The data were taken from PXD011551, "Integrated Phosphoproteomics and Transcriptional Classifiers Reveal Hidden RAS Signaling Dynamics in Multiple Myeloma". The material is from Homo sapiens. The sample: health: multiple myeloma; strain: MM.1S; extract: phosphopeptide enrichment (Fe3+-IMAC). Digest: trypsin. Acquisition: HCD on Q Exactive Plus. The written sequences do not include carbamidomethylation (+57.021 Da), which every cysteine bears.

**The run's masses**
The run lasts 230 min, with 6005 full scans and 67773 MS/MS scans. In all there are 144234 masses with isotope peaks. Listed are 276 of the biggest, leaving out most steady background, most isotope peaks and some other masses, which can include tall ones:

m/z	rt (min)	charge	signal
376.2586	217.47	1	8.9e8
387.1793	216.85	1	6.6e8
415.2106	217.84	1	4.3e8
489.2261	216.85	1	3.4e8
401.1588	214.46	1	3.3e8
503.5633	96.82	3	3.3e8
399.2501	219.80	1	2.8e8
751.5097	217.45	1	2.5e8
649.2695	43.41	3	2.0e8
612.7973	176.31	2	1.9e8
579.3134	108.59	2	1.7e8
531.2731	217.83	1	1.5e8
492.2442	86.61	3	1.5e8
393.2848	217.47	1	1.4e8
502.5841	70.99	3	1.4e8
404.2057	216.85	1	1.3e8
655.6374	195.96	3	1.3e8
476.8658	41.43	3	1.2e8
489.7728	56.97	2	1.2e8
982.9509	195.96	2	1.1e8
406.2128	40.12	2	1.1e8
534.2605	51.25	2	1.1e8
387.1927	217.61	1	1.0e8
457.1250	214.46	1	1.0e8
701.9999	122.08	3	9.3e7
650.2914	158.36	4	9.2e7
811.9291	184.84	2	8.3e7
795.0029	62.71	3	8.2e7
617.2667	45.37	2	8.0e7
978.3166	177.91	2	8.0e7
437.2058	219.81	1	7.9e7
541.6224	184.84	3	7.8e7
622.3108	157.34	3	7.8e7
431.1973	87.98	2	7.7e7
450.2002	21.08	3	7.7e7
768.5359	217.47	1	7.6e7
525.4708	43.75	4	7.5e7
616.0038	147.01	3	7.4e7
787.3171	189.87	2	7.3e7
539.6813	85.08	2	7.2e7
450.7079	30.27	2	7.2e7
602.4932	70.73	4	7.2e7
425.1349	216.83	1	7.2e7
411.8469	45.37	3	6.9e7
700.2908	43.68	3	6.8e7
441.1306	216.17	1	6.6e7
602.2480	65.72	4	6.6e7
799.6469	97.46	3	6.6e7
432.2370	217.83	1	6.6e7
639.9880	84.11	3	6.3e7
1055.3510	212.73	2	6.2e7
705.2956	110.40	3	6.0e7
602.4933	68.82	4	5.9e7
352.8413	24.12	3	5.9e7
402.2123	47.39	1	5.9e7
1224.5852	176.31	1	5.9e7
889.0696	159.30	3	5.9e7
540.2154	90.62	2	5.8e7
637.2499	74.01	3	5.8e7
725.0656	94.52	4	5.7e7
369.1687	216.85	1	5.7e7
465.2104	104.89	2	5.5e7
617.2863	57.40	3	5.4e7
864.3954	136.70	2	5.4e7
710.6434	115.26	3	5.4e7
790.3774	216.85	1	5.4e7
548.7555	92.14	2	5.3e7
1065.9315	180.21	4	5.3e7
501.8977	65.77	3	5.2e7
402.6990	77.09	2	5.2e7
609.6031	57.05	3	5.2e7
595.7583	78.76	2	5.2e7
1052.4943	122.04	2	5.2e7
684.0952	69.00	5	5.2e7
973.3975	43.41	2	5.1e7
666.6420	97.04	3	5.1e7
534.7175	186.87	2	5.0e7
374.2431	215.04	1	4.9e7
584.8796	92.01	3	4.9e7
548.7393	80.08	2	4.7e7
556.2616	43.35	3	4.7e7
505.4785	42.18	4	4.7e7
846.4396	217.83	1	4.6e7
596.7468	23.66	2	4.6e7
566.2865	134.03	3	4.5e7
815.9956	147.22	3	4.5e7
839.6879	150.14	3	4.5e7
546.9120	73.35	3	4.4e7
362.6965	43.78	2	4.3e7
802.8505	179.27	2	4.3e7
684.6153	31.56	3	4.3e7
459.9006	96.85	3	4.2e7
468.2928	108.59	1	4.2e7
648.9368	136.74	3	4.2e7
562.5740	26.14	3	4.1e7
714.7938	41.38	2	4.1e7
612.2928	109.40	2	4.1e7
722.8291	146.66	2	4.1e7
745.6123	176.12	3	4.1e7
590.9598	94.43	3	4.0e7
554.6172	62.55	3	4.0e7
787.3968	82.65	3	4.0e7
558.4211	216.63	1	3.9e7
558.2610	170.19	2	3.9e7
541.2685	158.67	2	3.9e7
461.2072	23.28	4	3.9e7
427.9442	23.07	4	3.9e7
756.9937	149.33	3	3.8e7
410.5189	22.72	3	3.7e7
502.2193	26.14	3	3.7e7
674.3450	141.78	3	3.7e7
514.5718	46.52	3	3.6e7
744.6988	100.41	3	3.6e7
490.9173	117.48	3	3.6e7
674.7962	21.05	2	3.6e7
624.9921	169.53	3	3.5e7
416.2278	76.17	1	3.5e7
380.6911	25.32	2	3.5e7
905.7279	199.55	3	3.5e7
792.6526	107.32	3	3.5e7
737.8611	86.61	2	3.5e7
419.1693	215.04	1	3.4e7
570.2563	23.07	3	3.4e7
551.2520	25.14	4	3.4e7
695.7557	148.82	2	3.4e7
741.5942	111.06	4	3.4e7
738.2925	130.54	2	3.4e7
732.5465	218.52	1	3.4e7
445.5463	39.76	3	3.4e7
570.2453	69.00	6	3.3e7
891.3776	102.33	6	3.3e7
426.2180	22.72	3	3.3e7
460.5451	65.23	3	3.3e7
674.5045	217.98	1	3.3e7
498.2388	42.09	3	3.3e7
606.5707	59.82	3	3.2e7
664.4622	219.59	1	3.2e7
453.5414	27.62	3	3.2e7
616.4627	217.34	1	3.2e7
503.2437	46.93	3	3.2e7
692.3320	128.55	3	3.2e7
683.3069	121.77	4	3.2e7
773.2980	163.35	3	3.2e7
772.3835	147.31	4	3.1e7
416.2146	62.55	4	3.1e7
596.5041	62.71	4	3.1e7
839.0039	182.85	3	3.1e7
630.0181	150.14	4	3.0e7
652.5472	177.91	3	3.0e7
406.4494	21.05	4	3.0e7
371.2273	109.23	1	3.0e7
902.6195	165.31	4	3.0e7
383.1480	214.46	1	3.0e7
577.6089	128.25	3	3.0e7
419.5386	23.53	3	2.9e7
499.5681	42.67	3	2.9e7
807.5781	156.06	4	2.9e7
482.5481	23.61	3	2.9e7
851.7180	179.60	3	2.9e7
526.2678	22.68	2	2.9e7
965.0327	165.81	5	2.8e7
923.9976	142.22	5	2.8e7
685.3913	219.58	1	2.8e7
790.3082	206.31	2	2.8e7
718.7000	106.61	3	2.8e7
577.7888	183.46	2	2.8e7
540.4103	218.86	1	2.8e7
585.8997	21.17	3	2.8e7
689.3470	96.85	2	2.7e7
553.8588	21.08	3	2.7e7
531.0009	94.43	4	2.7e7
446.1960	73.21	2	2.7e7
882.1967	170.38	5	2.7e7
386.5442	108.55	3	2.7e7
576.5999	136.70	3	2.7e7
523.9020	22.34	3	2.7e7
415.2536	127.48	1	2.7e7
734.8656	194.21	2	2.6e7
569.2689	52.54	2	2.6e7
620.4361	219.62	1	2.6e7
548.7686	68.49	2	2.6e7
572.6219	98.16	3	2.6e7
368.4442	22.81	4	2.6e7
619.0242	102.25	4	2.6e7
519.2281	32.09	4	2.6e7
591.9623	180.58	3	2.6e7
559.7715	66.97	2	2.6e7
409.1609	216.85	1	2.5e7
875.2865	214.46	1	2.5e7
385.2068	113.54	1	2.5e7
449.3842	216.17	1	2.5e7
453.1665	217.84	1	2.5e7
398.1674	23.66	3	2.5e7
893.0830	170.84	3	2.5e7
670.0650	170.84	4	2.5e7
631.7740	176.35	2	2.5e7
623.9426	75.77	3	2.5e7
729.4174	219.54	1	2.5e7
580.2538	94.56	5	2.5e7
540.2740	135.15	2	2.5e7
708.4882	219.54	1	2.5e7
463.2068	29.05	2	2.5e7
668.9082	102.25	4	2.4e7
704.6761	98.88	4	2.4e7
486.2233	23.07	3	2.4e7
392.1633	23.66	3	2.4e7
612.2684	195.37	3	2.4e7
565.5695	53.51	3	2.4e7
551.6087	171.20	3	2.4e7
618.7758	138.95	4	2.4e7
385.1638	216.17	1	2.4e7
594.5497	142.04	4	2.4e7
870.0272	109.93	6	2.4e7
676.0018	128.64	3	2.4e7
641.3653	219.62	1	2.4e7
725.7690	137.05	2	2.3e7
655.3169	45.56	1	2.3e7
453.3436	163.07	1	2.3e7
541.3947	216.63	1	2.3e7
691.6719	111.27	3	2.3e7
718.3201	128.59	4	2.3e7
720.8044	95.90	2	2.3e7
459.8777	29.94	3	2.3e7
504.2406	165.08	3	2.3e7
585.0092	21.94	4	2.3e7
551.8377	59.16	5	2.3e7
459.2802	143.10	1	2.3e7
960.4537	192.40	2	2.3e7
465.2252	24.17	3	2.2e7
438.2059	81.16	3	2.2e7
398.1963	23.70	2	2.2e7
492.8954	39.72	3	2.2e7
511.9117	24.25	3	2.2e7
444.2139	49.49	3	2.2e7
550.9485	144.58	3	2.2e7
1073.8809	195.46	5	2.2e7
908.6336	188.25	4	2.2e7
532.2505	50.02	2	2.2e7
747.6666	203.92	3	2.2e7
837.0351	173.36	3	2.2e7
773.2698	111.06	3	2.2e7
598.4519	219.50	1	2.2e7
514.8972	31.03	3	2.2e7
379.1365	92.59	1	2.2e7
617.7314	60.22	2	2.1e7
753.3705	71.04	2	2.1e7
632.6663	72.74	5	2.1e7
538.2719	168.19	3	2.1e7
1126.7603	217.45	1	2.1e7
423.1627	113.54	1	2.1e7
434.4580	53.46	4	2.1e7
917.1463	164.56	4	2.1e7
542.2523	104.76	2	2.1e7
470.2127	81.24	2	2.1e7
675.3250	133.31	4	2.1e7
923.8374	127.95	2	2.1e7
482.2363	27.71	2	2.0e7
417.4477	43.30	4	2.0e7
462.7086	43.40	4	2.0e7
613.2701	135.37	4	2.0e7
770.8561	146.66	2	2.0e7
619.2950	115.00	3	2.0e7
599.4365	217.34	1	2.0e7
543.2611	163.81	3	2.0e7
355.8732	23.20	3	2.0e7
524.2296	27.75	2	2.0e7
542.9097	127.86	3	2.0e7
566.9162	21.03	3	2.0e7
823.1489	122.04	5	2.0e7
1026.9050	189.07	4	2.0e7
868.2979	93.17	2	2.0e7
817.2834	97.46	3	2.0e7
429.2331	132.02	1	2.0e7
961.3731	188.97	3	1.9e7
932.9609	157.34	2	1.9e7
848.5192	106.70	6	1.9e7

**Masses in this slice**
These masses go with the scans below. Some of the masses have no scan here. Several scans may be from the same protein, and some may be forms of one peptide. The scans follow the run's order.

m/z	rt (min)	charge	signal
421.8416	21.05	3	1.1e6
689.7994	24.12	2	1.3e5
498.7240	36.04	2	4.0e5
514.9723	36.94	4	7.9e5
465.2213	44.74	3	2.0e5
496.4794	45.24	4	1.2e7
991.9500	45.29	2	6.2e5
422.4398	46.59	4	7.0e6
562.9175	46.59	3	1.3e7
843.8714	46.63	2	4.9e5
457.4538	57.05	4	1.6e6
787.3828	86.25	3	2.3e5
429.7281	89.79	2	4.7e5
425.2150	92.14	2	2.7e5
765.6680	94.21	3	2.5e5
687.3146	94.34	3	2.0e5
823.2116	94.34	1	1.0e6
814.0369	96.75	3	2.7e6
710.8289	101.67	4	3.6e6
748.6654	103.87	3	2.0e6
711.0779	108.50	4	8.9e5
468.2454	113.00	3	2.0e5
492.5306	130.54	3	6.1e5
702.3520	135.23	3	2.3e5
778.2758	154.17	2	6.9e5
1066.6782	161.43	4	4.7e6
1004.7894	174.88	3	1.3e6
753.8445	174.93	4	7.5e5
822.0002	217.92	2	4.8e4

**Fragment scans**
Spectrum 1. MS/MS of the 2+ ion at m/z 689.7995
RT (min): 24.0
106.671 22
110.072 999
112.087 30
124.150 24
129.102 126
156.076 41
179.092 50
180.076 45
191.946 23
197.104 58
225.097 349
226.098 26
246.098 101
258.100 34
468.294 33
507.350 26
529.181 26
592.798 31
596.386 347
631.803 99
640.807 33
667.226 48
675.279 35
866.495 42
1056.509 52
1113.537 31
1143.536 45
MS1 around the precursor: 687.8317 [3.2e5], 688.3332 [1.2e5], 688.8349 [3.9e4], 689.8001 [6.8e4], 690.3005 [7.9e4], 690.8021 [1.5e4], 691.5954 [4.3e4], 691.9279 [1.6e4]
Peptide: HSCSGSS[Phospho]PPRVK
P(correct): 0.70
Alternatives: HSCSGS[Phospho]SPPRVK (confidence 0.15)
Too few site-determining ions to place the modification firmly.
Annotation (top candidate): 596.386 = y5, 225.097 = b2, 529.181 = b5, 129.102 = y1-H2O, 1056.509 = y10-H3PO4, 1143.536 = y11-H3PO4, 197.104 = a2, 640.807 = prec-H3PO4²⁺, 110.072 = immonium H, 112.087 = immonium R-NH3

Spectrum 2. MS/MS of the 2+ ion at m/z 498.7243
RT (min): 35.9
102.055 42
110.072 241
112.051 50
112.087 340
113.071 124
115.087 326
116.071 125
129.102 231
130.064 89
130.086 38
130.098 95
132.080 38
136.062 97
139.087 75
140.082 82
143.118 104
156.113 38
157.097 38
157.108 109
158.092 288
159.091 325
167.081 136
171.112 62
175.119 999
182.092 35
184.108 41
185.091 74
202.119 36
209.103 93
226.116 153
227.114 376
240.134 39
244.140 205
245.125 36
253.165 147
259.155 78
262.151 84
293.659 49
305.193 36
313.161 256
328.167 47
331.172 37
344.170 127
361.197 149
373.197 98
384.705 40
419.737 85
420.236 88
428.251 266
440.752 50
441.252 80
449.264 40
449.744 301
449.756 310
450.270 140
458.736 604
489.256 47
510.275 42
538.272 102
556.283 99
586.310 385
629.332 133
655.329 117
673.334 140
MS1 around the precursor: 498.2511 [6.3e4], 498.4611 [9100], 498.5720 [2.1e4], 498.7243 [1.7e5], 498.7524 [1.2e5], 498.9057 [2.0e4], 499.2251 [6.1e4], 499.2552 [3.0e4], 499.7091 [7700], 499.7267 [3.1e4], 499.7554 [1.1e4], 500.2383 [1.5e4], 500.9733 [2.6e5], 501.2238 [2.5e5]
Peptide: SRS[Phospho]PQWR
P(correct): 0.99
Annotation: 175.119 = y1, 361.197 = y2, 489.256 = y3, 586.310 = y4, 293.659 = y4²⁺, 244.140 = b2, 157.108 = y1-H2O, 158.092 = y1-NH3, 344.170 = y2-NH3, 655.329 = y5-H3PO4, 328.167 = y5-H3PO4²⁺, 227.114 = b2-NH3, 313.161 = b3-H3PO4, 538.272 = b5-H3PO4, 112.087 = immonium R-NH3, 159.091 = immonium W

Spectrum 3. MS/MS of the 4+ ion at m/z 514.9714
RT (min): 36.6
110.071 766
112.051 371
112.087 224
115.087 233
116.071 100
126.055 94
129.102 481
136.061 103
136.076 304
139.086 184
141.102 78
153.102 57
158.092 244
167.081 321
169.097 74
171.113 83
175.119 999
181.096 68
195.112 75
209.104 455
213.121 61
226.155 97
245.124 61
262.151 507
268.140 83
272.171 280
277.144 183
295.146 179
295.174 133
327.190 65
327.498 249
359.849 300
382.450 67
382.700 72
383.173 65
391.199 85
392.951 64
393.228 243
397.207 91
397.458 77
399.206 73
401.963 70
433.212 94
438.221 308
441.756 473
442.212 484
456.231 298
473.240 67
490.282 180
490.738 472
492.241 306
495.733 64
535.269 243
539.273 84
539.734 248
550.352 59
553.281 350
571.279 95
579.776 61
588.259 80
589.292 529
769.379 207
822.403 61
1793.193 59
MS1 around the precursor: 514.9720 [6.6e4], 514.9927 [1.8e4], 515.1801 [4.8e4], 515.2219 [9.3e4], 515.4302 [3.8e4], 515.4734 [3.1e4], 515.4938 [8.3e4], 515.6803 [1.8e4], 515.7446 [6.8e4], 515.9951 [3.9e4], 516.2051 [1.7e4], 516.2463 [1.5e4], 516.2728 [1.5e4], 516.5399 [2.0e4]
Peptide: HASSS[Phospho]PES[Phospho]PKPAPAPGSHR
P(correct): 0.75
Annotation: 175.119 = y1, 399.206 = y3, 456.231 = y4, 553.281 = y5, 277.144 = y5²⁺, 209.104 = b2, 383.173 = b4, 158.092 = y1-NH3, 295.146 = y2-NH3, 438.221 = y4-H2O, 535.269 = y5-H2O, 268.140 = a3, 110.071 = immonium H, 112.087 = immonium R-NH3

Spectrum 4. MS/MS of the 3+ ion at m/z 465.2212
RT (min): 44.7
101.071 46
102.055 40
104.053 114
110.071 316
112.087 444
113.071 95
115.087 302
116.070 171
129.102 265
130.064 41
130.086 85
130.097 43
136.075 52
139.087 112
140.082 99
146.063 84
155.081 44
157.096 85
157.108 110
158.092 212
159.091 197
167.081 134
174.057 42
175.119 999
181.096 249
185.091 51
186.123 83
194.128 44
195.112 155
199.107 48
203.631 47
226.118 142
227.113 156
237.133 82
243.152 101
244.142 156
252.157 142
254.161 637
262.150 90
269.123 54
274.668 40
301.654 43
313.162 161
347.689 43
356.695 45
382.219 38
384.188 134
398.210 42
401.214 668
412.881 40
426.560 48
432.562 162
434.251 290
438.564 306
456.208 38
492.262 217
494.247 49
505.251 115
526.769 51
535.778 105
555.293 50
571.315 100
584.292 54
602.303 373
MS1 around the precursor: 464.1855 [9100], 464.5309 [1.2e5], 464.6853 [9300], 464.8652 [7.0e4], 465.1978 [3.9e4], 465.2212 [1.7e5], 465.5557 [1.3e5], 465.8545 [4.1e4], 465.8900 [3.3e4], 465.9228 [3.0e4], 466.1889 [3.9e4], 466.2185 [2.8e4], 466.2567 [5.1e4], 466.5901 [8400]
Peptide: SRS[Phospho]PQRPGWSR
P(correct): 0.98
Annotation: 175.119 = y1, 262.150 = y2, 505.251 = y4, 602.303 = y5, 301.654 = y5²⁺, 492.262 = y8²⁺, 244.142 = b2, 157.108 = y1-H2O, 158.092 = y1-NH3, 584.292 = y5-H2O, 526.769 = y9-H3PO4²⁺, 227.113 = b2-NH3, 313.162 = b3-H3PO4, 347.689 = b6-H3PO4²⁺, 432.562 = prec-H3PO4³⁺, 382.219 = internal PQR, 101.071 = immonium Q, 112.087 = immonium R-NH3, 159.091 = immonium W

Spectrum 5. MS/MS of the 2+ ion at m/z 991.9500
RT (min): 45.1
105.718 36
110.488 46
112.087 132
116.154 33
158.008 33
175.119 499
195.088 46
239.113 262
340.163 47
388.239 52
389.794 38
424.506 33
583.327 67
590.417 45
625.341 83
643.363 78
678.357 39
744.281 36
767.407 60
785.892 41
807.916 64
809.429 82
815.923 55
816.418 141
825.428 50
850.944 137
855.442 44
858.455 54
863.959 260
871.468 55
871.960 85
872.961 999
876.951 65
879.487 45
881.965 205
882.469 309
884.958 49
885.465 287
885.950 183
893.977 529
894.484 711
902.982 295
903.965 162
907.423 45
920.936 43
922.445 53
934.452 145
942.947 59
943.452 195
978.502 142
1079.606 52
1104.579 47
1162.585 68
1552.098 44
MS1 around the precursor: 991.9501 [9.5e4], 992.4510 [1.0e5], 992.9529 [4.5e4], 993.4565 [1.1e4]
Peptide: THTTALAGRS[Phospho]PS[Phospho]PASGRR
P(correct): 0.75
Annotation: 175.119 = y1, 388.239 = y3, 643.363 = y6, 907.423 = y8, 239.113 = b2, 340.163 = b3, 625.341 = b6, 809.429 = y8-H3PO4, 678.357 = b7-H2O, 978.502 = b10-H3PO4, 942.947 = prec-H3PO4²⁺, 112.087 = immonium R-NH3

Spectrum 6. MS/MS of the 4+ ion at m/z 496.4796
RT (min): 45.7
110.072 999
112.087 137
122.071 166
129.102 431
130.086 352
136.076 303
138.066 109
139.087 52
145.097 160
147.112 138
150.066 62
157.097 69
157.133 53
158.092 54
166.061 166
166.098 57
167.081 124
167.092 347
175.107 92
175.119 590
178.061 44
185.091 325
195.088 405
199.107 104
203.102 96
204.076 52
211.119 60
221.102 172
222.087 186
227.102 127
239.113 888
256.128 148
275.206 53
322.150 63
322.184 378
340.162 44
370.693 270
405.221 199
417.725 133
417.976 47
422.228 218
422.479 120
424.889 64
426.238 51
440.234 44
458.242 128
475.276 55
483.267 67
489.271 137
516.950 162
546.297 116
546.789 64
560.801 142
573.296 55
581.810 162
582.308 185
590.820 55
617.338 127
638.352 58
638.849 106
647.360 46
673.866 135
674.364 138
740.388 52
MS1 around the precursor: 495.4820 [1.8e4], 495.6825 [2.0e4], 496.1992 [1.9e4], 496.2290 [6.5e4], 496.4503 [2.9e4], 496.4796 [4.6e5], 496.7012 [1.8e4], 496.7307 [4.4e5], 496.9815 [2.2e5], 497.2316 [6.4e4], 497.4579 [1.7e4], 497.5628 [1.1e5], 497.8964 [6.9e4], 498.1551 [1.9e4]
Peptide: THTT[Phospho]ALAGRSPS[Phospho]PASGRR
P(correct): 0.70
Alternatives: THTTALAGRS[Phospho]PS[Phospho]PASGRR (confidence 0.10); THTT[Phospho]ALAGRS[Phospho]PSPASGRR (confidence 0.10); THT[Phospho]TALAGRSPS[Phospho]PASGRR (confidence 0.05)
Too few site-determining ions to place the modification firmly.
Annotation (top candidate): 175.119 = y1, 130.086 = y3³⁺, 475.276 = y4, 322.184 = y6²⁺, 239.113 = b2, 340.162 = b3, 158.092 = y1-NH3, 458.242 = y4-NH3, 405.221 = y8-H3PO4²⁺, 590.820 = y12-H3PO4²⁺, 647.360 = y13-H3PO4²⁺, 221.102 = b2-H2O, 322.150 = b3-H2O, 211.119 = a2, 256.128 = internal PAS, 110.072 = immonium H, 112.087 = immonium R-NH3

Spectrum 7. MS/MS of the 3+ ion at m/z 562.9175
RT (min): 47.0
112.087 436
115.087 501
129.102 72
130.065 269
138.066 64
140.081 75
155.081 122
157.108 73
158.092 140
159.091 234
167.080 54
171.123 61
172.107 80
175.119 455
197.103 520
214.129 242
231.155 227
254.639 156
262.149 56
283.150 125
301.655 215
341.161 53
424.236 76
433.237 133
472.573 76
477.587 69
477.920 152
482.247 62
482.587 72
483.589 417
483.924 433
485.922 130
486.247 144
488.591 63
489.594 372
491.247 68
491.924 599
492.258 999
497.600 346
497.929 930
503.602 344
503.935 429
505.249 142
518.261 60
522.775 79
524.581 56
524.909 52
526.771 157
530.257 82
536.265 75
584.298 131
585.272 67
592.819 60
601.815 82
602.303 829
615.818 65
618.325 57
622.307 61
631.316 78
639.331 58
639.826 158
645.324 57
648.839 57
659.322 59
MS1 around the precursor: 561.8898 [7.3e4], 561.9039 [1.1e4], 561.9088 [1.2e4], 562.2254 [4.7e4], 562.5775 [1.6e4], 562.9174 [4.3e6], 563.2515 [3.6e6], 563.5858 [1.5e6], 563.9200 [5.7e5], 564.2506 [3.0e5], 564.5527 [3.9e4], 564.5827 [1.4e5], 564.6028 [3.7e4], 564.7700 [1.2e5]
Against scan 4, the neutral mass is about 293.09 Da heavier. Shared peaks include scan 4's y1, y2, y4, y5, y5²⁺ and y8²⁺.
Peptide: GRS[Phospho]RS[Phospho]PQRPGWSR
P(correct): 0.99
Annotation: 175.119 = y1, 262.149 = y2, 505.249 = y4, 602.303 = y5, 301.655 = y5²⁺, 492.258 = y8²⁺, 214.129 = b2, 157.108 = y1-H2O, 158.092 = y1-NH3, 584.298 = y5-H2O, 585.272 = y5-NH3, 526.771 = y9-H3PO4²⁺, 197.103 = b2-NH3, 283.150 = b3-H3PO4, 530.257 = prec-H3PO4³⁺, 341.161 = internal PGW, 112.087 = immonium R-NH3, 159.091 = immonium W

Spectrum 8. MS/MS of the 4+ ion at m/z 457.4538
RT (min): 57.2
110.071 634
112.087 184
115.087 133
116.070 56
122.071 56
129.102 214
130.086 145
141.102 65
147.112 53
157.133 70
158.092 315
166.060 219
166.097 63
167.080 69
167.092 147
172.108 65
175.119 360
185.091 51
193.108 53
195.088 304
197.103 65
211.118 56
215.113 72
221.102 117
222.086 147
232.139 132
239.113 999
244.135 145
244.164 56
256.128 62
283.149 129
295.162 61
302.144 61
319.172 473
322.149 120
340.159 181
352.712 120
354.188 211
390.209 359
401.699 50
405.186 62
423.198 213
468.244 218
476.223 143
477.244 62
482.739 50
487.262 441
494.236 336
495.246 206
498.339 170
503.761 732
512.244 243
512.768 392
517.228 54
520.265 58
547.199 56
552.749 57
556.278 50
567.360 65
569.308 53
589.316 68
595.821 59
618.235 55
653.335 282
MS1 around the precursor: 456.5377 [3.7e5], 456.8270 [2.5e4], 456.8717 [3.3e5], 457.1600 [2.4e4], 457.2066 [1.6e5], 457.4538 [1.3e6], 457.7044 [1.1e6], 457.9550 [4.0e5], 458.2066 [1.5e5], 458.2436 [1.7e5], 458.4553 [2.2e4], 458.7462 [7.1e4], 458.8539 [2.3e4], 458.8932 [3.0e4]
Peptide: THTTALAGRS[Phospho]PS[Phospho]PASGR
P(correct): 0.65
Alternatives: THTT[Phospho]ALAGRSPS[Phospho]PASGR (confidence 0.20); THT[Phospho]TALAGRSPS[Phospho]PASGR (confidence 0.05)
Too few site-determining ions to place the modification firmly.
Annotation (top candidate): 175.119 = y1, 232.139 = y2, 319.172 = y3, 390.209 = y4, 487.262 = y5, 244.135 = y5²⁺, 239.113 = b2, 340.159 = b3, 512.244 = b5, 158.092 = y1-NH3, 215.113 = y2-NH3, 302.144 = y3-NH3, 556.278 = y6-H3PO4, 653.335 = y7-H3PO4, 517.228 = y10-H3PO4²⁺, 552.749 = y11-H3PO4²⁺, 221.102 = b2-H2O, 322.149 = b3-H2O, 423.198 = b4-H2O, 494.236 = b5-H2O, 211.118 = a2, 256.128 = internal PAS, 110.071 = immonium H, 112.087 = immonium R-NH3

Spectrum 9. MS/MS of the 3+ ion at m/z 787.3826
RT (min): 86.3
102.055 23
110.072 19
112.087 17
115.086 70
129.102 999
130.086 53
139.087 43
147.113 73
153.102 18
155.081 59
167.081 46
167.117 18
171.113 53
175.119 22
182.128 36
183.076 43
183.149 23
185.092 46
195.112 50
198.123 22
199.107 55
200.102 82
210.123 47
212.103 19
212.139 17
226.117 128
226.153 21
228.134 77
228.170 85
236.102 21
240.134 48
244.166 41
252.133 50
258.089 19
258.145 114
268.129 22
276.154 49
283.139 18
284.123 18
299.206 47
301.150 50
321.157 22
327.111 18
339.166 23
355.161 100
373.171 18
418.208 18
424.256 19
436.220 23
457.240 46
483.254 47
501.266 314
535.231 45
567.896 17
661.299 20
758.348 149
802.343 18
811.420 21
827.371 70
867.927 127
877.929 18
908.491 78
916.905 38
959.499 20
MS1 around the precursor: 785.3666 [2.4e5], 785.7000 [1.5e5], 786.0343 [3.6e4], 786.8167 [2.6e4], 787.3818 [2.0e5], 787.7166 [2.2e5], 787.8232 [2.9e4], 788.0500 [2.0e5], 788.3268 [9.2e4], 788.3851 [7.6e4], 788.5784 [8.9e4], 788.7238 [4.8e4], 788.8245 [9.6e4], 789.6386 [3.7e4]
Peptide: VKAQTPPGPSLSGSKS[Phospho]PCPQEK
P(correct): 0.80
Alternatives: VKAQTPPGPSLSGS[Phospho]KSPCPQEK (confidence 0.05)
Too few site-determining ions to place the modification firmly.
Annotation (top candidate): 147.113 = y1, 276.154 = y2, 501.266 = y4, 661.299 = y5, 758.348 = y6, 916.905 = y17²⁺, 228.170 = b2, 299.206 = b3, 129.102 = y1-H2O, 130.086 = y1-NH3, 258.145 = y2-H2O, 483.254 = y4-H2O, 827.371 = y7-H3PO4, 867.927 = y17-H3PO4²⁺, 252.133 = internal PPG, 283.139 = internal AQT-H2O, 301.150 = internal AQT, 339.166 = internal PGPS, 355.161 = internal PQE, 436.220 = internal PPGPS, 102.055 = immonium E

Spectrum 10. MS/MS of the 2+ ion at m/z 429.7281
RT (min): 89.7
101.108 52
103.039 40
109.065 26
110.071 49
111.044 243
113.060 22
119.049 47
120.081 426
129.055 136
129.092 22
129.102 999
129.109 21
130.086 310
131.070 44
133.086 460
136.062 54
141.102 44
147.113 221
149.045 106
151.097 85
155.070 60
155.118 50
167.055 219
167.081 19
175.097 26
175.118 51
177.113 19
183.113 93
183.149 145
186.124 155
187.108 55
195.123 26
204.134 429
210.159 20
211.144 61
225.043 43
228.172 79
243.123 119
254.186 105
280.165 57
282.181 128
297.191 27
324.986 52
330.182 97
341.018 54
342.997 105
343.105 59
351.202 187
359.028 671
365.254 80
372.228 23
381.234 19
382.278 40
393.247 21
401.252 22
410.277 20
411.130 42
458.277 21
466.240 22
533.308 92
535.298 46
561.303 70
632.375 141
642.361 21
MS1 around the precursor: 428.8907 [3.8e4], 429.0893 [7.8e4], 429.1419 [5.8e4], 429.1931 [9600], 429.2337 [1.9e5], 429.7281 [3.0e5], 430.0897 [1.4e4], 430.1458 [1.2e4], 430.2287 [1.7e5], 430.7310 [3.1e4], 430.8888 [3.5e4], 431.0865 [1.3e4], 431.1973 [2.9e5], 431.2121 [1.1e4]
Peptide: KVS[Phospho]LFGK
P(correct): 0.99
Annotation: 147.113 = y1, 204.134 = y2, 351.202 = y3, 228.172 = b2, 129.102 = y1-H2O, 130.086 = y1-NH3, 186.124 = y2-H2O, 187.108 = y2-NH3, 533.308 = y5-H3PO4, 632.375 = y6-H3PO4, 210.159 = b2-H2O, 211.144 = b2-NH3, 297.191 = b3-H3PO4, 410.277 = b4-H3PO4, 101.108 = a1, 120.081 = immonium F

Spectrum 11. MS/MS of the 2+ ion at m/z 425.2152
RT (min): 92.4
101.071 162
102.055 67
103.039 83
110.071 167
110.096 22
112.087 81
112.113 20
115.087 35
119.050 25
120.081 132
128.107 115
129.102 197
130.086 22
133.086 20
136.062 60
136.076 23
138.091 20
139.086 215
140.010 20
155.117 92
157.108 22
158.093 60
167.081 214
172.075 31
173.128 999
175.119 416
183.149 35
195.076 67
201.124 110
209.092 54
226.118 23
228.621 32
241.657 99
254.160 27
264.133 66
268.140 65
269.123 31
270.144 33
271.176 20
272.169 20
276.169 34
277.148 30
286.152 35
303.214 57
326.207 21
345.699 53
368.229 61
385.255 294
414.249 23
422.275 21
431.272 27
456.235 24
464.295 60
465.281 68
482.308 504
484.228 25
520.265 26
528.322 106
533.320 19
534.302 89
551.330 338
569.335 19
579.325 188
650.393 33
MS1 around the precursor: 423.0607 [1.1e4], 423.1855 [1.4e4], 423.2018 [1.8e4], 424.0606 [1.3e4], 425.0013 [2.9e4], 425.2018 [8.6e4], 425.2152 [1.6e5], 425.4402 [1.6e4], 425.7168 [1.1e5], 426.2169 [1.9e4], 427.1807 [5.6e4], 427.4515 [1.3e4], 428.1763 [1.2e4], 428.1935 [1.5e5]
Peptide: TVS[Phospho]PPIR
P(correct): 0.98
Annotation: 175.119 = y1, 385.255 = y3, 482.308 = y4, 241.657 = y4²⁺, 201.124 = b2, 157.108 = y1-H2O, 158.093 = y1-NH3, 271.176 = y2-NH3, 368.229 = y3-NH3, 464.295 = y4-H2O, 465.281 = y4-NH3, 551.330 = y5-H3PO4, 276.169 = y5-H3PO4²⁺, 650.393 = y6-H3PO4, 270.144 = b3-H3PO4, 173.128 = a2, 112.087 = immonium R-NH3

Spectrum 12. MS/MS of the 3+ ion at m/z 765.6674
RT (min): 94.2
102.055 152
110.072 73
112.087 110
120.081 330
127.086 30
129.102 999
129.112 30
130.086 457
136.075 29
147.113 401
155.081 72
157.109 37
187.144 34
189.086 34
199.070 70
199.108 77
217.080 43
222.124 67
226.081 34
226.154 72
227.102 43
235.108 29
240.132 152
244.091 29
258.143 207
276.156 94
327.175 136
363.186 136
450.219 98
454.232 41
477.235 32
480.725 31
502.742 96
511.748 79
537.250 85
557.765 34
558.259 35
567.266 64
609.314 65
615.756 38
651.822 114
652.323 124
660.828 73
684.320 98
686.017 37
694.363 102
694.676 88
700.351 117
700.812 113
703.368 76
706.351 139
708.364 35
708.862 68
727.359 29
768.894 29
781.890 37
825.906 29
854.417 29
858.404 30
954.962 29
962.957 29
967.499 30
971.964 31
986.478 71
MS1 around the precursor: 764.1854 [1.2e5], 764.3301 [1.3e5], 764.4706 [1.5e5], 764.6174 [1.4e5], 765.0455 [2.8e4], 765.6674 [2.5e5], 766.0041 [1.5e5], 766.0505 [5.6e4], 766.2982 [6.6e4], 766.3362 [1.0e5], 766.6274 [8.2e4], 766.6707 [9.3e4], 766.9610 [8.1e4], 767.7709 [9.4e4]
Peptide: RTS[Phospho]GHGSRNS[Phospho]QLGIFSSSEK
P(correct): 0.30
Alternatives: RTS[Phospho]GHGS[Phospho]RNSQLGIFSSSEK (confidence 0.20); RT[Phospho]SGHGSRNS[Phospho]QLGIFSSSEK (confidence 0.15); RTSGHGS[Phospho]RNS[Phospho]QLGIFSSSEK (confidence 0.15)
Too few site-determining ions to place the modification firmly.
Annotation (top candidate): 147.113 = y1, 276.156 = y2, 363.186 = y3, 450.219 = y4, 537.250 = y5, 684.320 = y6, 854.417 = y8, 967.499 = y9, 129.102 = y1-H2O, 130.086 = y1-NH3, 258.143 = y2-H2O, 327.175 = b3-H3PO4, 615.756 = b11-H3PO4²⁺, 700.812 = b13-H3PO4²⁺, 129.112 = a1, 102.055 = immonium E, 110.072 = immonium H, 112.087 = immonium R-NH3, 120.081 = immonium F

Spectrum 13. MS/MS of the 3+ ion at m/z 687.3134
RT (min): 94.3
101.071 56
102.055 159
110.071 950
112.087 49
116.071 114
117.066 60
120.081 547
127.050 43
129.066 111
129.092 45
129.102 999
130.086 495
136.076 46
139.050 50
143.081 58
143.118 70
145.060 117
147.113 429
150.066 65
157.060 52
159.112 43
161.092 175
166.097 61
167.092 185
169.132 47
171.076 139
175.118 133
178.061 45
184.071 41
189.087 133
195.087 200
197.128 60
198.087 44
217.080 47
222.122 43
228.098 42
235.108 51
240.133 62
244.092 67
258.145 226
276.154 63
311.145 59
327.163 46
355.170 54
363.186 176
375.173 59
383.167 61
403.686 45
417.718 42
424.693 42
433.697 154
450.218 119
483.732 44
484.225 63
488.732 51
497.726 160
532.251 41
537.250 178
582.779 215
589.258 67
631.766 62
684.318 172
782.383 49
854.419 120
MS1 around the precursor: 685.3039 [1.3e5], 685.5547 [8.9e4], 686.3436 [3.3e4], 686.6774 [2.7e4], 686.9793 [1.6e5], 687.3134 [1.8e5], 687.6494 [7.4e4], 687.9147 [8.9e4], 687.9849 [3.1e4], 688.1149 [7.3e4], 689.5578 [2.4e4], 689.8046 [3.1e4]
Peptide: TSGHGSRNS[Phospho]QLGIFSSSEK at M+1
P(correct): 0.65
Alternatives: TSGHGS[Phospho]RNSQLGIFSSSEK at M+1 (confidence 0.30)
Too few site-determining ions to place the modification firmly.
Annotation (top candidate): 147.113 = y1, 276.154 = y2, 363.186 = y3, 450.218 = y4, 537.250 = y5, 684.318 = y6, 854.419 = y8, 189.087 = b2, 383.167 = b4, 631.766 = b12²⁺, 129.102 = y1-H2O, 130.086 = y1-NH3, 258.145 = y2-H2O, 171.076 = b2-H2O, 228.098 = b3-H2O, 433.697 = b9-H3PO4²⁺, 497.726 = b10-H3PO4²⁺, 582.779 = b12-H3PO4²⁺, 161.092 = a2, 355.170 = a4, 117.066 = internal SG-CO, 127.050 = internal SG-H2O, 145.060 = internal SG, 167.092 = internal GH-CO, 195.087 = internal GH, 217.080 = internal SE, 235.108 = internal FS, 101.071 = immonium Q, 102.055 = immonium E, 110.071 = immonium H, 112.087 = immonium R-NH3, 120.081 = immonium F

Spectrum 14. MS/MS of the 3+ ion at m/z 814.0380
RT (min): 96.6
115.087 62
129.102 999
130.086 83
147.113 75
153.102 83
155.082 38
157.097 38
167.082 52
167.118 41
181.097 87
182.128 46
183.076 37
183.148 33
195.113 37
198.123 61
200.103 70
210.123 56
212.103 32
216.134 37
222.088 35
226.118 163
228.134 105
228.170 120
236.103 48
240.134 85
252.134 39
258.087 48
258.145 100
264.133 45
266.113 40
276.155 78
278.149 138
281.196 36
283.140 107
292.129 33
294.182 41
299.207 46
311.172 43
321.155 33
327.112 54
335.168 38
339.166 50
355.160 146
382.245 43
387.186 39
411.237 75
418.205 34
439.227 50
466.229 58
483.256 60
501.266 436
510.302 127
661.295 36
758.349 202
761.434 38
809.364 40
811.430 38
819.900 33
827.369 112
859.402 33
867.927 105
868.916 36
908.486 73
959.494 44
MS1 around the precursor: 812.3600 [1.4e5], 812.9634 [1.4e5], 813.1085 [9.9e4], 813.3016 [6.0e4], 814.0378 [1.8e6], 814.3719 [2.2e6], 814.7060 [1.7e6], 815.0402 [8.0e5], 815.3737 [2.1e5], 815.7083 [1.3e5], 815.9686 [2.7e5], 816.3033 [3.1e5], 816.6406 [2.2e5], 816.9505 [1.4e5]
Peptide: VKAQT[Phospho]PPGPSLSGSKS[Phospho]PCPQEK
P(correct): 0.75
Alternatives: VKAQT[Phospho]PPGPSLSGS[Phospho]KSPCPQEK (confidence 0.05); VKAQT[Phospho]PPGPSLS[Phospho]GSKSPCPQEK (confidence 0.05)
Too few site-determining ions to place the modification firmly.
Annotation (top candidate): 147.113 = y1, 276.155 = y2, 501.266 = y4, 661.295 = y5, 758.349 = y6, 228.170 = b2, 299.207 = b3, 859.402 = b8, 129.102 = y1-H2O, 130.086 = y1-NH3, 258.145 = y2-H2O, 387.186 = y3-NH3, 483.256 = y4-H2O, 827.369 = y7-H3PO4, 867.927 = y17-H3PO4²⁺, 281.196 = b3-H2O, 510.302 = b5-H3PO4, 761.434 = b8-H3PO4, 252.134 = internal PPG, 339.166 = internal PGPS, 355.160 = internal PQE

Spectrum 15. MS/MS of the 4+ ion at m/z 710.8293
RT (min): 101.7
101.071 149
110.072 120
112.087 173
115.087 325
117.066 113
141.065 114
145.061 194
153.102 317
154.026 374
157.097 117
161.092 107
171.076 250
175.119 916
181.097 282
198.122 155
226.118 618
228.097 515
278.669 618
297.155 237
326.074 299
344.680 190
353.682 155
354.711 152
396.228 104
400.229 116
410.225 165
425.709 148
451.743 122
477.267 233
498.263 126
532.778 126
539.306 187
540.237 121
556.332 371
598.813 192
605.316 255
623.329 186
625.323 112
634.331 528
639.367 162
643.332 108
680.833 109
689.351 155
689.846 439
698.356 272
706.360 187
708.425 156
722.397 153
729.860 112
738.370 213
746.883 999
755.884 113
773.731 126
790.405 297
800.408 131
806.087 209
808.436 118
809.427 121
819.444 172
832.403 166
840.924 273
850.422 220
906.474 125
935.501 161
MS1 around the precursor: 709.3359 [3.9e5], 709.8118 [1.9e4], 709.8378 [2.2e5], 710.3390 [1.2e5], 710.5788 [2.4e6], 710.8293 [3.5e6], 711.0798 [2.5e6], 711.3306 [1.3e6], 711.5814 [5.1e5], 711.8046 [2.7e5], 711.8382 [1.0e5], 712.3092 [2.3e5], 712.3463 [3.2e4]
Peptide: SGT[Phospho]PPRQGSITSPQANEQSVT[Phospho]PQRR at M+1
P(correct): 0.75
Alternatives: SGT[Phospho]PPRQGSITSPQANEQS[Phospho]VTPQRR at M+1 (confidence 0.10); S[Phospho]GTPPRQGSITSPQANEQSVT[Phospho]PQRR at M+1 (confidence 0.05)
Too few site-determining ions to place the modification firmly.
Annotation (top candidate): 175.119 = y1, 556.332 = y4, 278.669 = y4²⁺, 145.061 = b2, 326.074 = b3, 539.306 = y4-NH3, 639.367 = y5-H3PO4, 477.267 = y8-H3PO4²⁺, 598.813 = y10-H3PO4²⁺, 634.331 = y11-H3PO4²⁺, 698.356 = y12-H3PO4²⁺, 746.883 = y13-H3PO4²⁺, 790.405 = y14-H3PO4²⁺, 840.924 = y15-H3PO4²⁺, 228.097 = b3-H3PO4, 706.360 = b7-H3PO4, 353.682 = b7-H3PO4²⁺, 850.422 = b9-H3PO4, 425.709 = b9-H3PO4²⁺, 532.778 = b11-H3PO4²⁺, 117.066 = a2, 198.122 = internal PQ-CO, 226.118 = internal PQ, 297.155 = internal PQA, 540.237 = internal PQANE, 623.329 = internal PPRQGS, 101.071 = immonium Q, 112.087 = immonium R-NH3

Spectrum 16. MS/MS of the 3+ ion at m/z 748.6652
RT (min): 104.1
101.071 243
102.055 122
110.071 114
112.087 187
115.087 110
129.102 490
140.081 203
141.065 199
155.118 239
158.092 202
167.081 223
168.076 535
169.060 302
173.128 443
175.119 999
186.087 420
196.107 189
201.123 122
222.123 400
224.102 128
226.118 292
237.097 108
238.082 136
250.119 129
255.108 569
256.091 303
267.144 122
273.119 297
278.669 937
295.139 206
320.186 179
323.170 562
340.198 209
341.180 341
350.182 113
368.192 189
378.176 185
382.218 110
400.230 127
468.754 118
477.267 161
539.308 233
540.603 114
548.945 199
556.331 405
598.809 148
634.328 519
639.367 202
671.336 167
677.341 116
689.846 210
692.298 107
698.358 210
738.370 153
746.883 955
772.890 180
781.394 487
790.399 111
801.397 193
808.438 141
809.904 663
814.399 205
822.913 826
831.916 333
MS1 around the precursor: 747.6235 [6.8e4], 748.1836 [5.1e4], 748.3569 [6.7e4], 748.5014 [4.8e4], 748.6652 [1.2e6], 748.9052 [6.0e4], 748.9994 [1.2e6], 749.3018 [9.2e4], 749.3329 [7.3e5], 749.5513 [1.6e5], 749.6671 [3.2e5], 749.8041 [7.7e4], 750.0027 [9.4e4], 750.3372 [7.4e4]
Peptide: QGSIT[Phospho]SPQANEQSVT[Phospho]PQRR
P(correct): 0.45
Alternatives: QGSITS[Phospho]PQANEQSVT[Phospho]PQRR (confidence 0.40)
Too few site-determining ions to place the modification firmly.
Annotation (top candidate): 175.119 = y1, 556.331 = y4, 278.669 = y4²⁺, 186.087 = b2, 273.119 = b3, 539.308 = y4-NH3, 639.367 = y5-H3PO4, 320.186 = y5-H3PO4²⁺, 477.267 = y8-H3PO4²⁺, 598.809 = y10-H3PO4²⁺, 634.328 = y11-H3PO4²⁺, 698.358 = y12-H3PO4²⁺, 746.883 = y13-H3PO4²⁺, 790.399 = y14-H3PO4²⁺, 168.076 = b2-H2O, 169.060 = b2-NH3, 255.108 = b3-H2O, 256.091 = b3-NH3, 368.192 = b4-H2O, 101.071 = a1, 158.092 = a2, 173.128 = internal SI-CO, 201.123 = internal SI, 226.118 = internal PQ, 382.218 = internal PQR, 102.055 = immonium E, 112.087 = immonium R-NH3

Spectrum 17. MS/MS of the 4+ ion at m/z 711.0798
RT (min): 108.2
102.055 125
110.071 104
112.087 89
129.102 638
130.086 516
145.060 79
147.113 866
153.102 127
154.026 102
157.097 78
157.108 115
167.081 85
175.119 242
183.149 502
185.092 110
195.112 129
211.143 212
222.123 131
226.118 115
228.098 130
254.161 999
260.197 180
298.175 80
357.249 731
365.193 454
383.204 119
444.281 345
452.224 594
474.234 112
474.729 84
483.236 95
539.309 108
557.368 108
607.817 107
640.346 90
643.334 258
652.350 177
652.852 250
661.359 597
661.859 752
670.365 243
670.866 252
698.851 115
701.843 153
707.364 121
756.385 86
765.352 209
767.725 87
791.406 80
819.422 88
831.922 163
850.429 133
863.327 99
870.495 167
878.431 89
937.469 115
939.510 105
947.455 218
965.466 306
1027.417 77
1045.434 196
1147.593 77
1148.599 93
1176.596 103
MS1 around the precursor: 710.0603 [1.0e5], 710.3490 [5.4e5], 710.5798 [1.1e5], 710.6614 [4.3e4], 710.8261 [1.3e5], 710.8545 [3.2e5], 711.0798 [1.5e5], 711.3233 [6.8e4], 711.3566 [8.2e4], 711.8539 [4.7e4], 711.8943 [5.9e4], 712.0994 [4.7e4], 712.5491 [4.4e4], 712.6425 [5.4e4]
Peptide: SGT[Phospho]PPRQGSITS[Phospho]PQANEQSVTPQRR at M+2
P(correct): 0.60
Alternatives: SGT[Phospho]PPRQGSIT[Phospho]SPQANEQSVTPQRR at M+2 (confidence 0.10); SGTPPRQGS[Phospho]ITS[Phospho]PQANEQSVTPQRR at M+2 (confidence 0.05)
Too few site-determining ions to place the modification firmly.
Annotation (top candidate): 175.119 = y1, 607.817 = y10²⁺, 643.334 = y11²⁺, 707.364 = y12²⁺, 145.060 = b2, 157.108 = y1-H2O, 539.309 = y4-NH3, 640.346 = y5-NH3, 698.851 = y12-NH3²⁺, 228.098 = b3-H3PO4, 102.055 = immonium E, 112.087 = immonium R-NH3

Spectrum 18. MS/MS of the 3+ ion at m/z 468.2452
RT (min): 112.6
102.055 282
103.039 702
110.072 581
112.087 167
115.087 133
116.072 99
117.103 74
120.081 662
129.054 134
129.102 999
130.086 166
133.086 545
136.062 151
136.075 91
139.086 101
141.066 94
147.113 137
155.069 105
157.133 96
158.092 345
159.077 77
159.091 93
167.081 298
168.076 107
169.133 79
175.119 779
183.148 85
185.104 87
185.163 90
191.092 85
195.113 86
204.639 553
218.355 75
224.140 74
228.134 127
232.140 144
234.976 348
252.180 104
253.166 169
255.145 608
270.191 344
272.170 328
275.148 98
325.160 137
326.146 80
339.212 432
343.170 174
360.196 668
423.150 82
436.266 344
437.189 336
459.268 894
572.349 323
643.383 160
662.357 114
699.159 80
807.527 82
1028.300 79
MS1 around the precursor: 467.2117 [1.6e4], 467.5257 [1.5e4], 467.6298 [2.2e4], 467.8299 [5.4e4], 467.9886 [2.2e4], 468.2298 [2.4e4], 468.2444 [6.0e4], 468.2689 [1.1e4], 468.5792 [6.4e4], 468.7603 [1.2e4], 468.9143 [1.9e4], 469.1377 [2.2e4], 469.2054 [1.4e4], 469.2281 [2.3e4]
Peptide: LRS[Phospho]PPEALVQGR
P(correct): 0.99
Annotation: 175.119 = y1, 232.140 = y2, 360.196 = y3, 459.268 = y4, 572.349 = y5, 643.383 = y6, 270.191 = b2, 437.189 = b3, 158.092 = y1-NH3, 343.170 = y3-NH3, 252.180 = b2-H2O, 253.166 = b2-NH3, 339.212 = b3-H3PO4, 436.266 = b4-H3PO4, 662.357 = b6-H3PO4, 102.055 = immonium E, 112.087 = immonium R-NH3

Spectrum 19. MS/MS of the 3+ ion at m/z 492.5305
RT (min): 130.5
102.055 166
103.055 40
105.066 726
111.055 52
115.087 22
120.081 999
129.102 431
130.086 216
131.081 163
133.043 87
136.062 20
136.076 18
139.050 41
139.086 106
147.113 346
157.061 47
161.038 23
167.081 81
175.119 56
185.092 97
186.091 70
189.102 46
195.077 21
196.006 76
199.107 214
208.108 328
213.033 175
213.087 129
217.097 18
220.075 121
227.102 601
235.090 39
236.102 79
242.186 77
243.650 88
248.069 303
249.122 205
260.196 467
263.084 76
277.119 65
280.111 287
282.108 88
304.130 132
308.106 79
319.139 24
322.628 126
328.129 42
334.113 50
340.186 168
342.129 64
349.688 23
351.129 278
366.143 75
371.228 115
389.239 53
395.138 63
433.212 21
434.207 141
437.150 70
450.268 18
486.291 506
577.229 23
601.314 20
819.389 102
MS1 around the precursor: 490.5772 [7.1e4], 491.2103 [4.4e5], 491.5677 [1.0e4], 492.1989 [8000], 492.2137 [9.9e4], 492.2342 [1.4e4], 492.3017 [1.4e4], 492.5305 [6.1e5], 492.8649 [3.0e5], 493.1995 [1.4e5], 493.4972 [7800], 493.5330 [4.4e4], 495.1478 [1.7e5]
Peptide: SCFESS[Phospho]PDPELK
P(correct): 0.60
Alternatives: SCFES[Phospho]SPDPELK (confidence 0.40)
Too few site-determining ions to place the modification firmly.
Annotation (top candidate): 147.113 = y1, 260.196 = y2, 389.239 = y3, 486.291 = y4, 243.650 = y4²⁺, 601.314 = y5, 349.688 = y6²⁺, 248.069 = b2, 395.138 = b3, 129.102 = y1-H2O, 130.086 = y1-NH3, 242.186 = y2-H2O, 371.228 = y3-H2O, 220.075 = a2, 340.186 = internal PEL, 342.129 = internal DPE, 437.150 = internal CFE, 102.055 = immonium E, 120.081 = immonium F, 133.043 = immonium C(cam)

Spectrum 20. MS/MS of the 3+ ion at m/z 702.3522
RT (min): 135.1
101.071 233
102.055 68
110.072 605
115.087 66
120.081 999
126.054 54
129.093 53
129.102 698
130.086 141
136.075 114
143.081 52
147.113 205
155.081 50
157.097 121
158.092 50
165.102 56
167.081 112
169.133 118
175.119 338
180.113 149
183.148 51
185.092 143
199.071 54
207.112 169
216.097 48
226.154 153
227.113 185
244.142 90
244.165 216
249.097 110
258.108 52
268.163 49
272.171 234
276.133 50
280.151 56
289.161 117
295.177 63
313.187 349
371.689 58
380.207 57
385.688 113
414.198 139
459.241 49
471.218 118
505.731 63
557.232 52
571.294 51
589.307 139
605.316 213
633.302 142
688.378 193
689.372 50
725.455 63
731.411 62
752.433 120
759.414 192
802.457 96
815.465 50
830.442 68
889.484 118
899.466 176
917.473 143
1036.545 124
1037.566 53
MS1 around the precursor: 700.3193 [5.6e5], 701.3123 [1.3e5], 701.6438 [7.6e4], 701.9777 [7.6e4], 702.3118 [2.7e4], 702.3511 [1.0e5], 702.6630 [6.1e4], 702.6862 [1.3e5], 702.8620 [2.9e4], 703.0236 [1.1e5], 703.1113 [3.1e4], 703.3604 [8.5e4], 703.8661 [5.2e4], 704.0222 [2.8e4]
Peptide: SRPFTVAASFQSTSVKS[Phospho]PK
P(correct): 0.90
Annotation: 147.113 = y1, 244.165 = y2, 244.142 = b2, 589.307 = b5, 688.378 = b6, 759.414 = b7, 380.207 = b7²⁺, 830.442 = b8, 917.473 = b9, 459.241 = b9²⁺, 129.102 = y1-H2O, 130.086 = y1-NH3, 226.154 = y2-H2O, 313.187 = y3-H3PO4, 157.097 = y3-H3PO4²⁺, 815.465 = y8-H3PO4, 227.113 = b2-NH3, 571.294 = b5-H2O, 899.466 = b9-H2O, 802.457 = a8, 889.484 = a9, 101.071 = immonium Q, 120.081 = immonium F

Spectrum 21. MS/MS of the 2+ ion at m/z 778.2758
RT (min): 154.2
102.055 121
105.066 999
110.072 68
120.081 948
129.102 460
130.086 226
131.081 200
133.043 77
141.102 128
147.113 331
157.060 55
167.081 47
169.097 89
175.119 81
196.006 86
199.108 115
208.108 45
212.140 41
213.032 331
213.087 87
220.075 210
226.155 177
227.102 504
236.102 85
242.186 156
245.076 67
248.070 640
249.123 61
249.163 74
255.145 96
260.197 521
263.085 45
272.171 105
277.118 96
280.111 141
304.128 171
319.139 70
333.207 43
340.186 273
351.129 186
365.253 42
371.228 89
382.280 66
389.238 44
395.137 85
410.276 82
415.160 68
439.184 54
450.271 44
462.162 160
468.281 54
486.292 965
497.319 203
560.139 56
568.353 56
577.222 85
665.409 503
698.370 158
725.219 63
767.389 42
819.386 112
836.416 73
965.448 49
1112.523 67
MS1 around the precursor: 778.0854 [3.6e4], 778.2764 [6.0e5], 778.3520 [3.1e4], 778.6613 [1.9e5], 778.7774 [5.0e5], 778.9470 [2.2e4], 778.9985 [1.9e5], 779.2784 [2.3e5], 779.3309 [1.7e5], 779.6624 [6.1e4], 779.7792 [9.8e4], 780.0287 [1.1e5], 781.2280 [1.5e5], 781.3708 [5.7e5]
Peptide: SCFES[Phospho]S[Phospho]PDPELK
P(correct): 0.99
Annotation: 147.113 = y1, 260.197 = y2, 389.238 = y3, 486.292 = y4, 698.370 = y6, 248.070 = b2, 395.137 = b3, 129.102 = y1-H2O, 130.086 = y1-NH3, 242.186 = y2-H2O, 371.228 = y3-H2O, 468.281 = y4-H2O, 767.389 = y7-H3PO4, 220.075 = a2, 340.186 = internal PEL, 439.184 = internal PDPE, 102.055 = immonium E, 120.081 = immonium F, 133.043 = immonium C(cam)

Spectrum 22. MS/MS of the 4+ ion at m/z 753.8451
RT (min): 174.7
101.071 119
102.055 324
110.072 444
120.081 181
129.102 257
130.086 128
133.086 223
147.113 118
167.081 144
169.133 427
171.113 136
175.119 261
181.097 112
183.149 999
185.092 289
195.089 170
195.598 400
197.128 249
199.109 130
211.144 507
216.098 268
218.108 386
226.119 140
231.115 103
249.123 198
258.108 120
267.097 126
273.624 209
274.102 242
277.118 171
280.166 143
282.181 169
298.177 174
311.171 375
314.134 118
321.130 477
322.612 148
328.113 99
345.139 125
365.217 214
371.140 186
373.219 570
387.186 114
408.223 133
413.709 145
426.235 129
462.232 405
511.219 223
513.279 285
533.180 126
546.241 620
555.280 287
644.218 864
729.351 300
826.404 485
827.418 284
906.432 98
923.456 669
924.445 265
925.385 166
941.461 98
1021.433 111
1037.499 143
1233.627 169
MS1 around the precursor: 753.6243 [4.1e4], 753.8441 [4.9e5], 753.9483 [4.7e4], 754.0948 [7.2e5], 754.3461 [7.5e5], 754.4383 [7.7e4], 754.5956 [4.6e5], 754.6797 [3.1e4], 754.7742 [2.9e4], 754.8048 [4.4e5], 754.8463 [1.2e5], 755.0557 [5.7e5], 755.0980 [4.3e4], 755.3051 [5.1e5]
Peptide: HGGS[Phospho]PQPLATTPLSQEPVNPPSEAS[Phospho]PTR
P(correct): 0.85
Annotation: 175.119 = y1, 373.219 = y3, 1021.433 = y9, 511.219 = y9²⁺, 195.089 = b2, 644.218 = b6, 322.612 = b6²⁺, 371.140 = b7²⁺, 925.385 = b9, 513.279 = y5-H3PO4, 826.404 = y8-H3PO4, 413.709 = y8-H3PO4²⁺, 923.456 = y9-H3PO4, 462.232 = y9-H3PO4²⁺, 1037.499 = y10-H3PO4, 1233.627 = y12-H3PO4, 321.130 = b4-H3PO4, 546.241 = b6-H3PO4, 273.624 = b6-H3PO4²⁺, 827.418 = b9-H3PO4, 729.351 = prec-H3PO4⁴⁺, 167.081 = internal PS-H2O, 169.133 = internal PV-CO, 171.113 = internal TP-CO, 181.097 = internal TP-H2O, 183.149 = internal PL-CO, 185.092 = internal PS, 197.128 = internal PV, 199.109 = internal TP, 211.144 = internal PL, 216.098 = internal SQ, 226.119 = internal PQ, 258.108 = internal QE, 280.166 = internal PLS-H2O, 282.181 = internal PLA, 298.177 = internal PLS, 311.171 = internal PVN, 314.134 = internal PSE, 345.139 = internal SQE, 408.223 = internal PVNP, 426.235 = internal PLSQ, 555.280 = internal PLSQE, 101.071 = immonium Q, 102.055 = immonium E, 110.072 = immonium H

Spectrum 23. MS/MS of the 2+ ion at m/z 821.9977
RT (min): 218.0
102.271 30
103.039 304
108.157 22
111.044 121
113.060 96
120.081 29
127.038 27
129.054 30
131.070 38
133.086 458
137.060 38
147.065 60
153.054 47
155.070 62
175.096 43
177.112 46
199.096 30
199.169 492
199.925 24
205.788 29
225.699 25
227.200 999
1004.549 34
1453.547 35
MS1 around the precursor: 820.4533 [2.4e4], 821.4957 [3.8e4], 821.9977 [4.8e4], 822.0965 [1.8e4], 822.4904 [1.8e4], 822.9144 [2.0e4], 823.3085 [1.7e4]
Peptide: none found

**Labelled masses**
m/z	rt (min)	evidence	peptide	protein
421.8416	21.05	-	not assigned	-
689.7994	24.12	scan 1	HSCSGSS[Phospho]PPRVK (site uncertain)	SRRM2
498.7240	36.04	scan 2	SRS[Phospho]PQWR	SRRM2
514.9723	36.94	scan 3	HASSS[Phospho]PES[Phospho]PKPAPAPGSHR (uncertain)	SRRM2, if the peptide is right
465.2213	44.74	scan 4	SRS[Phospho]PQRPGWSR	SRRM2
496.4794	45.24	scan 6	THTT[Phospho]ALAGRSPS[Phospho]PASGRR (site uncertain)	SRRM2
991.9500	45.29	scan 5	THTTALAGRS[Phospho]PS[Phospho]PASGRR (uncertain)	SRRM2, if the peptide is right
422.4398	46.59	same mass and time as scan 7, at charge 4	GRS[Phospho]RS[Phospho]PQRPGWSR	SRRM2
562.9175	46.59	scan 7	GRS[Phospho]RS[Phospho]PQRPGWSR	SRRM2
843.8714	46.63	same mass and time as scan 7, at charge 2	GRS[Phospho]RS[Phospho]PQRPGWSR	SRRM2
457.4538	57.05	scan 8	THTTALAGRS[Phospho]PS[Phospho]PASGR (site uncertain)	SRRM2
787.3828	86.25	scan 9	VKAQTPPGPSLSGSKS[Phospho]PCPQEK (site uncertain)	SRRM2
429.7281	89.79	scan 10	KVS[Phospho]LFGK	NDC80
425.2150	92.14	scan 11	TVS[Phospho]PPIR	LIMA1
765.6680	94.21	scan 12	RTS[Phospho]GHGSRNS[Phospho]QLGIFSSSEK (site uncertain)	NDC80
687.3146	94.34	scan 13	TSGHGSRNS[Phospho]QLGIFSSSEK at M+1 (site uncertain)	NDC80
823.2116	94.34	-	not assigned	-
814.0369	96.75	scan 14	VKAQT[Phospho]PPGPSLSGSKS[Phospho]PCPQEK (site uncertain)	SRRM2
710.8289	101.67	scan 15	SGT[Phospho]PPRQGSITSPQANEQSVT[Phospho]PQRR at M+1 (site uncertain)	SRRM2
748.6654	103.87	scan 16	QGSIT[Phospho]SPQANEQSVT[Phospho]PQRR (site uncertain)	SRRM2
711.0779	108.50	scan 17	SGT[Phospho]PPRQGSITS[Phospho]PQANEQSVTPQRR at M+2 (uncertain)	SRRM2, if the peptide is right
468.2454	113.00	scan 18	LRS[Phospho]PPEALVQGR	LIMA1
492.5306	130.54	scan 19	SCFESS[Phospho]PDPELK (site uncertain)	SRRM2
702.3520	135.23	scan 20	SRPFTVAASFQSTSVKS[Phospho]PK	LIMA1
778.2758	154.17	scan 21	SCFES[Phospho]S[Phospho]PDPELK	SRRM2
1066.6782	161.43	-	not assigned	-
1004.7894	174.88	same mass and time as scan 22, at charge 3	HGGS[Phospho]PQPLATTPLSQEPVNPPSEAS[Phospho]PTR	SRRM2
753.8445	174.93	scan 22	HGGS[Phospho]PQPLATTPLSQEPVNPPSEAS[Phospho]PTR	SRRM2
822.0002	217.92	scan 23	not assigned	-

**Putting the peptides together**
- Scans 1, 2, 4, 6, 7, 8, 9, 14, 15, 16, 19, 21 and 22: 11 peptides of Serine/arginine repetitive matrix protein 2 (SRRM2, Q9UQ35). These scans cover residues 286-303, 374-401, 508-514, 532-544, 846-882, 889-900 and 999-1020 of its 2752 residues. Scans 3, 5 and 17 may belong here too.
- Scans 10, 12 and 13: 3 peptides of Kinetochore protein NDC80 homolog (NDC80, O14777). These scans cover residues 53-79 of its 642 residues.
- Scans 11, 18 and 20: 3 peptides of LIM domain and actin-binding protein 1 (LIMA1, Q9UHB6). These scans cover residues 130-141 and 588-613 of its 759 residues.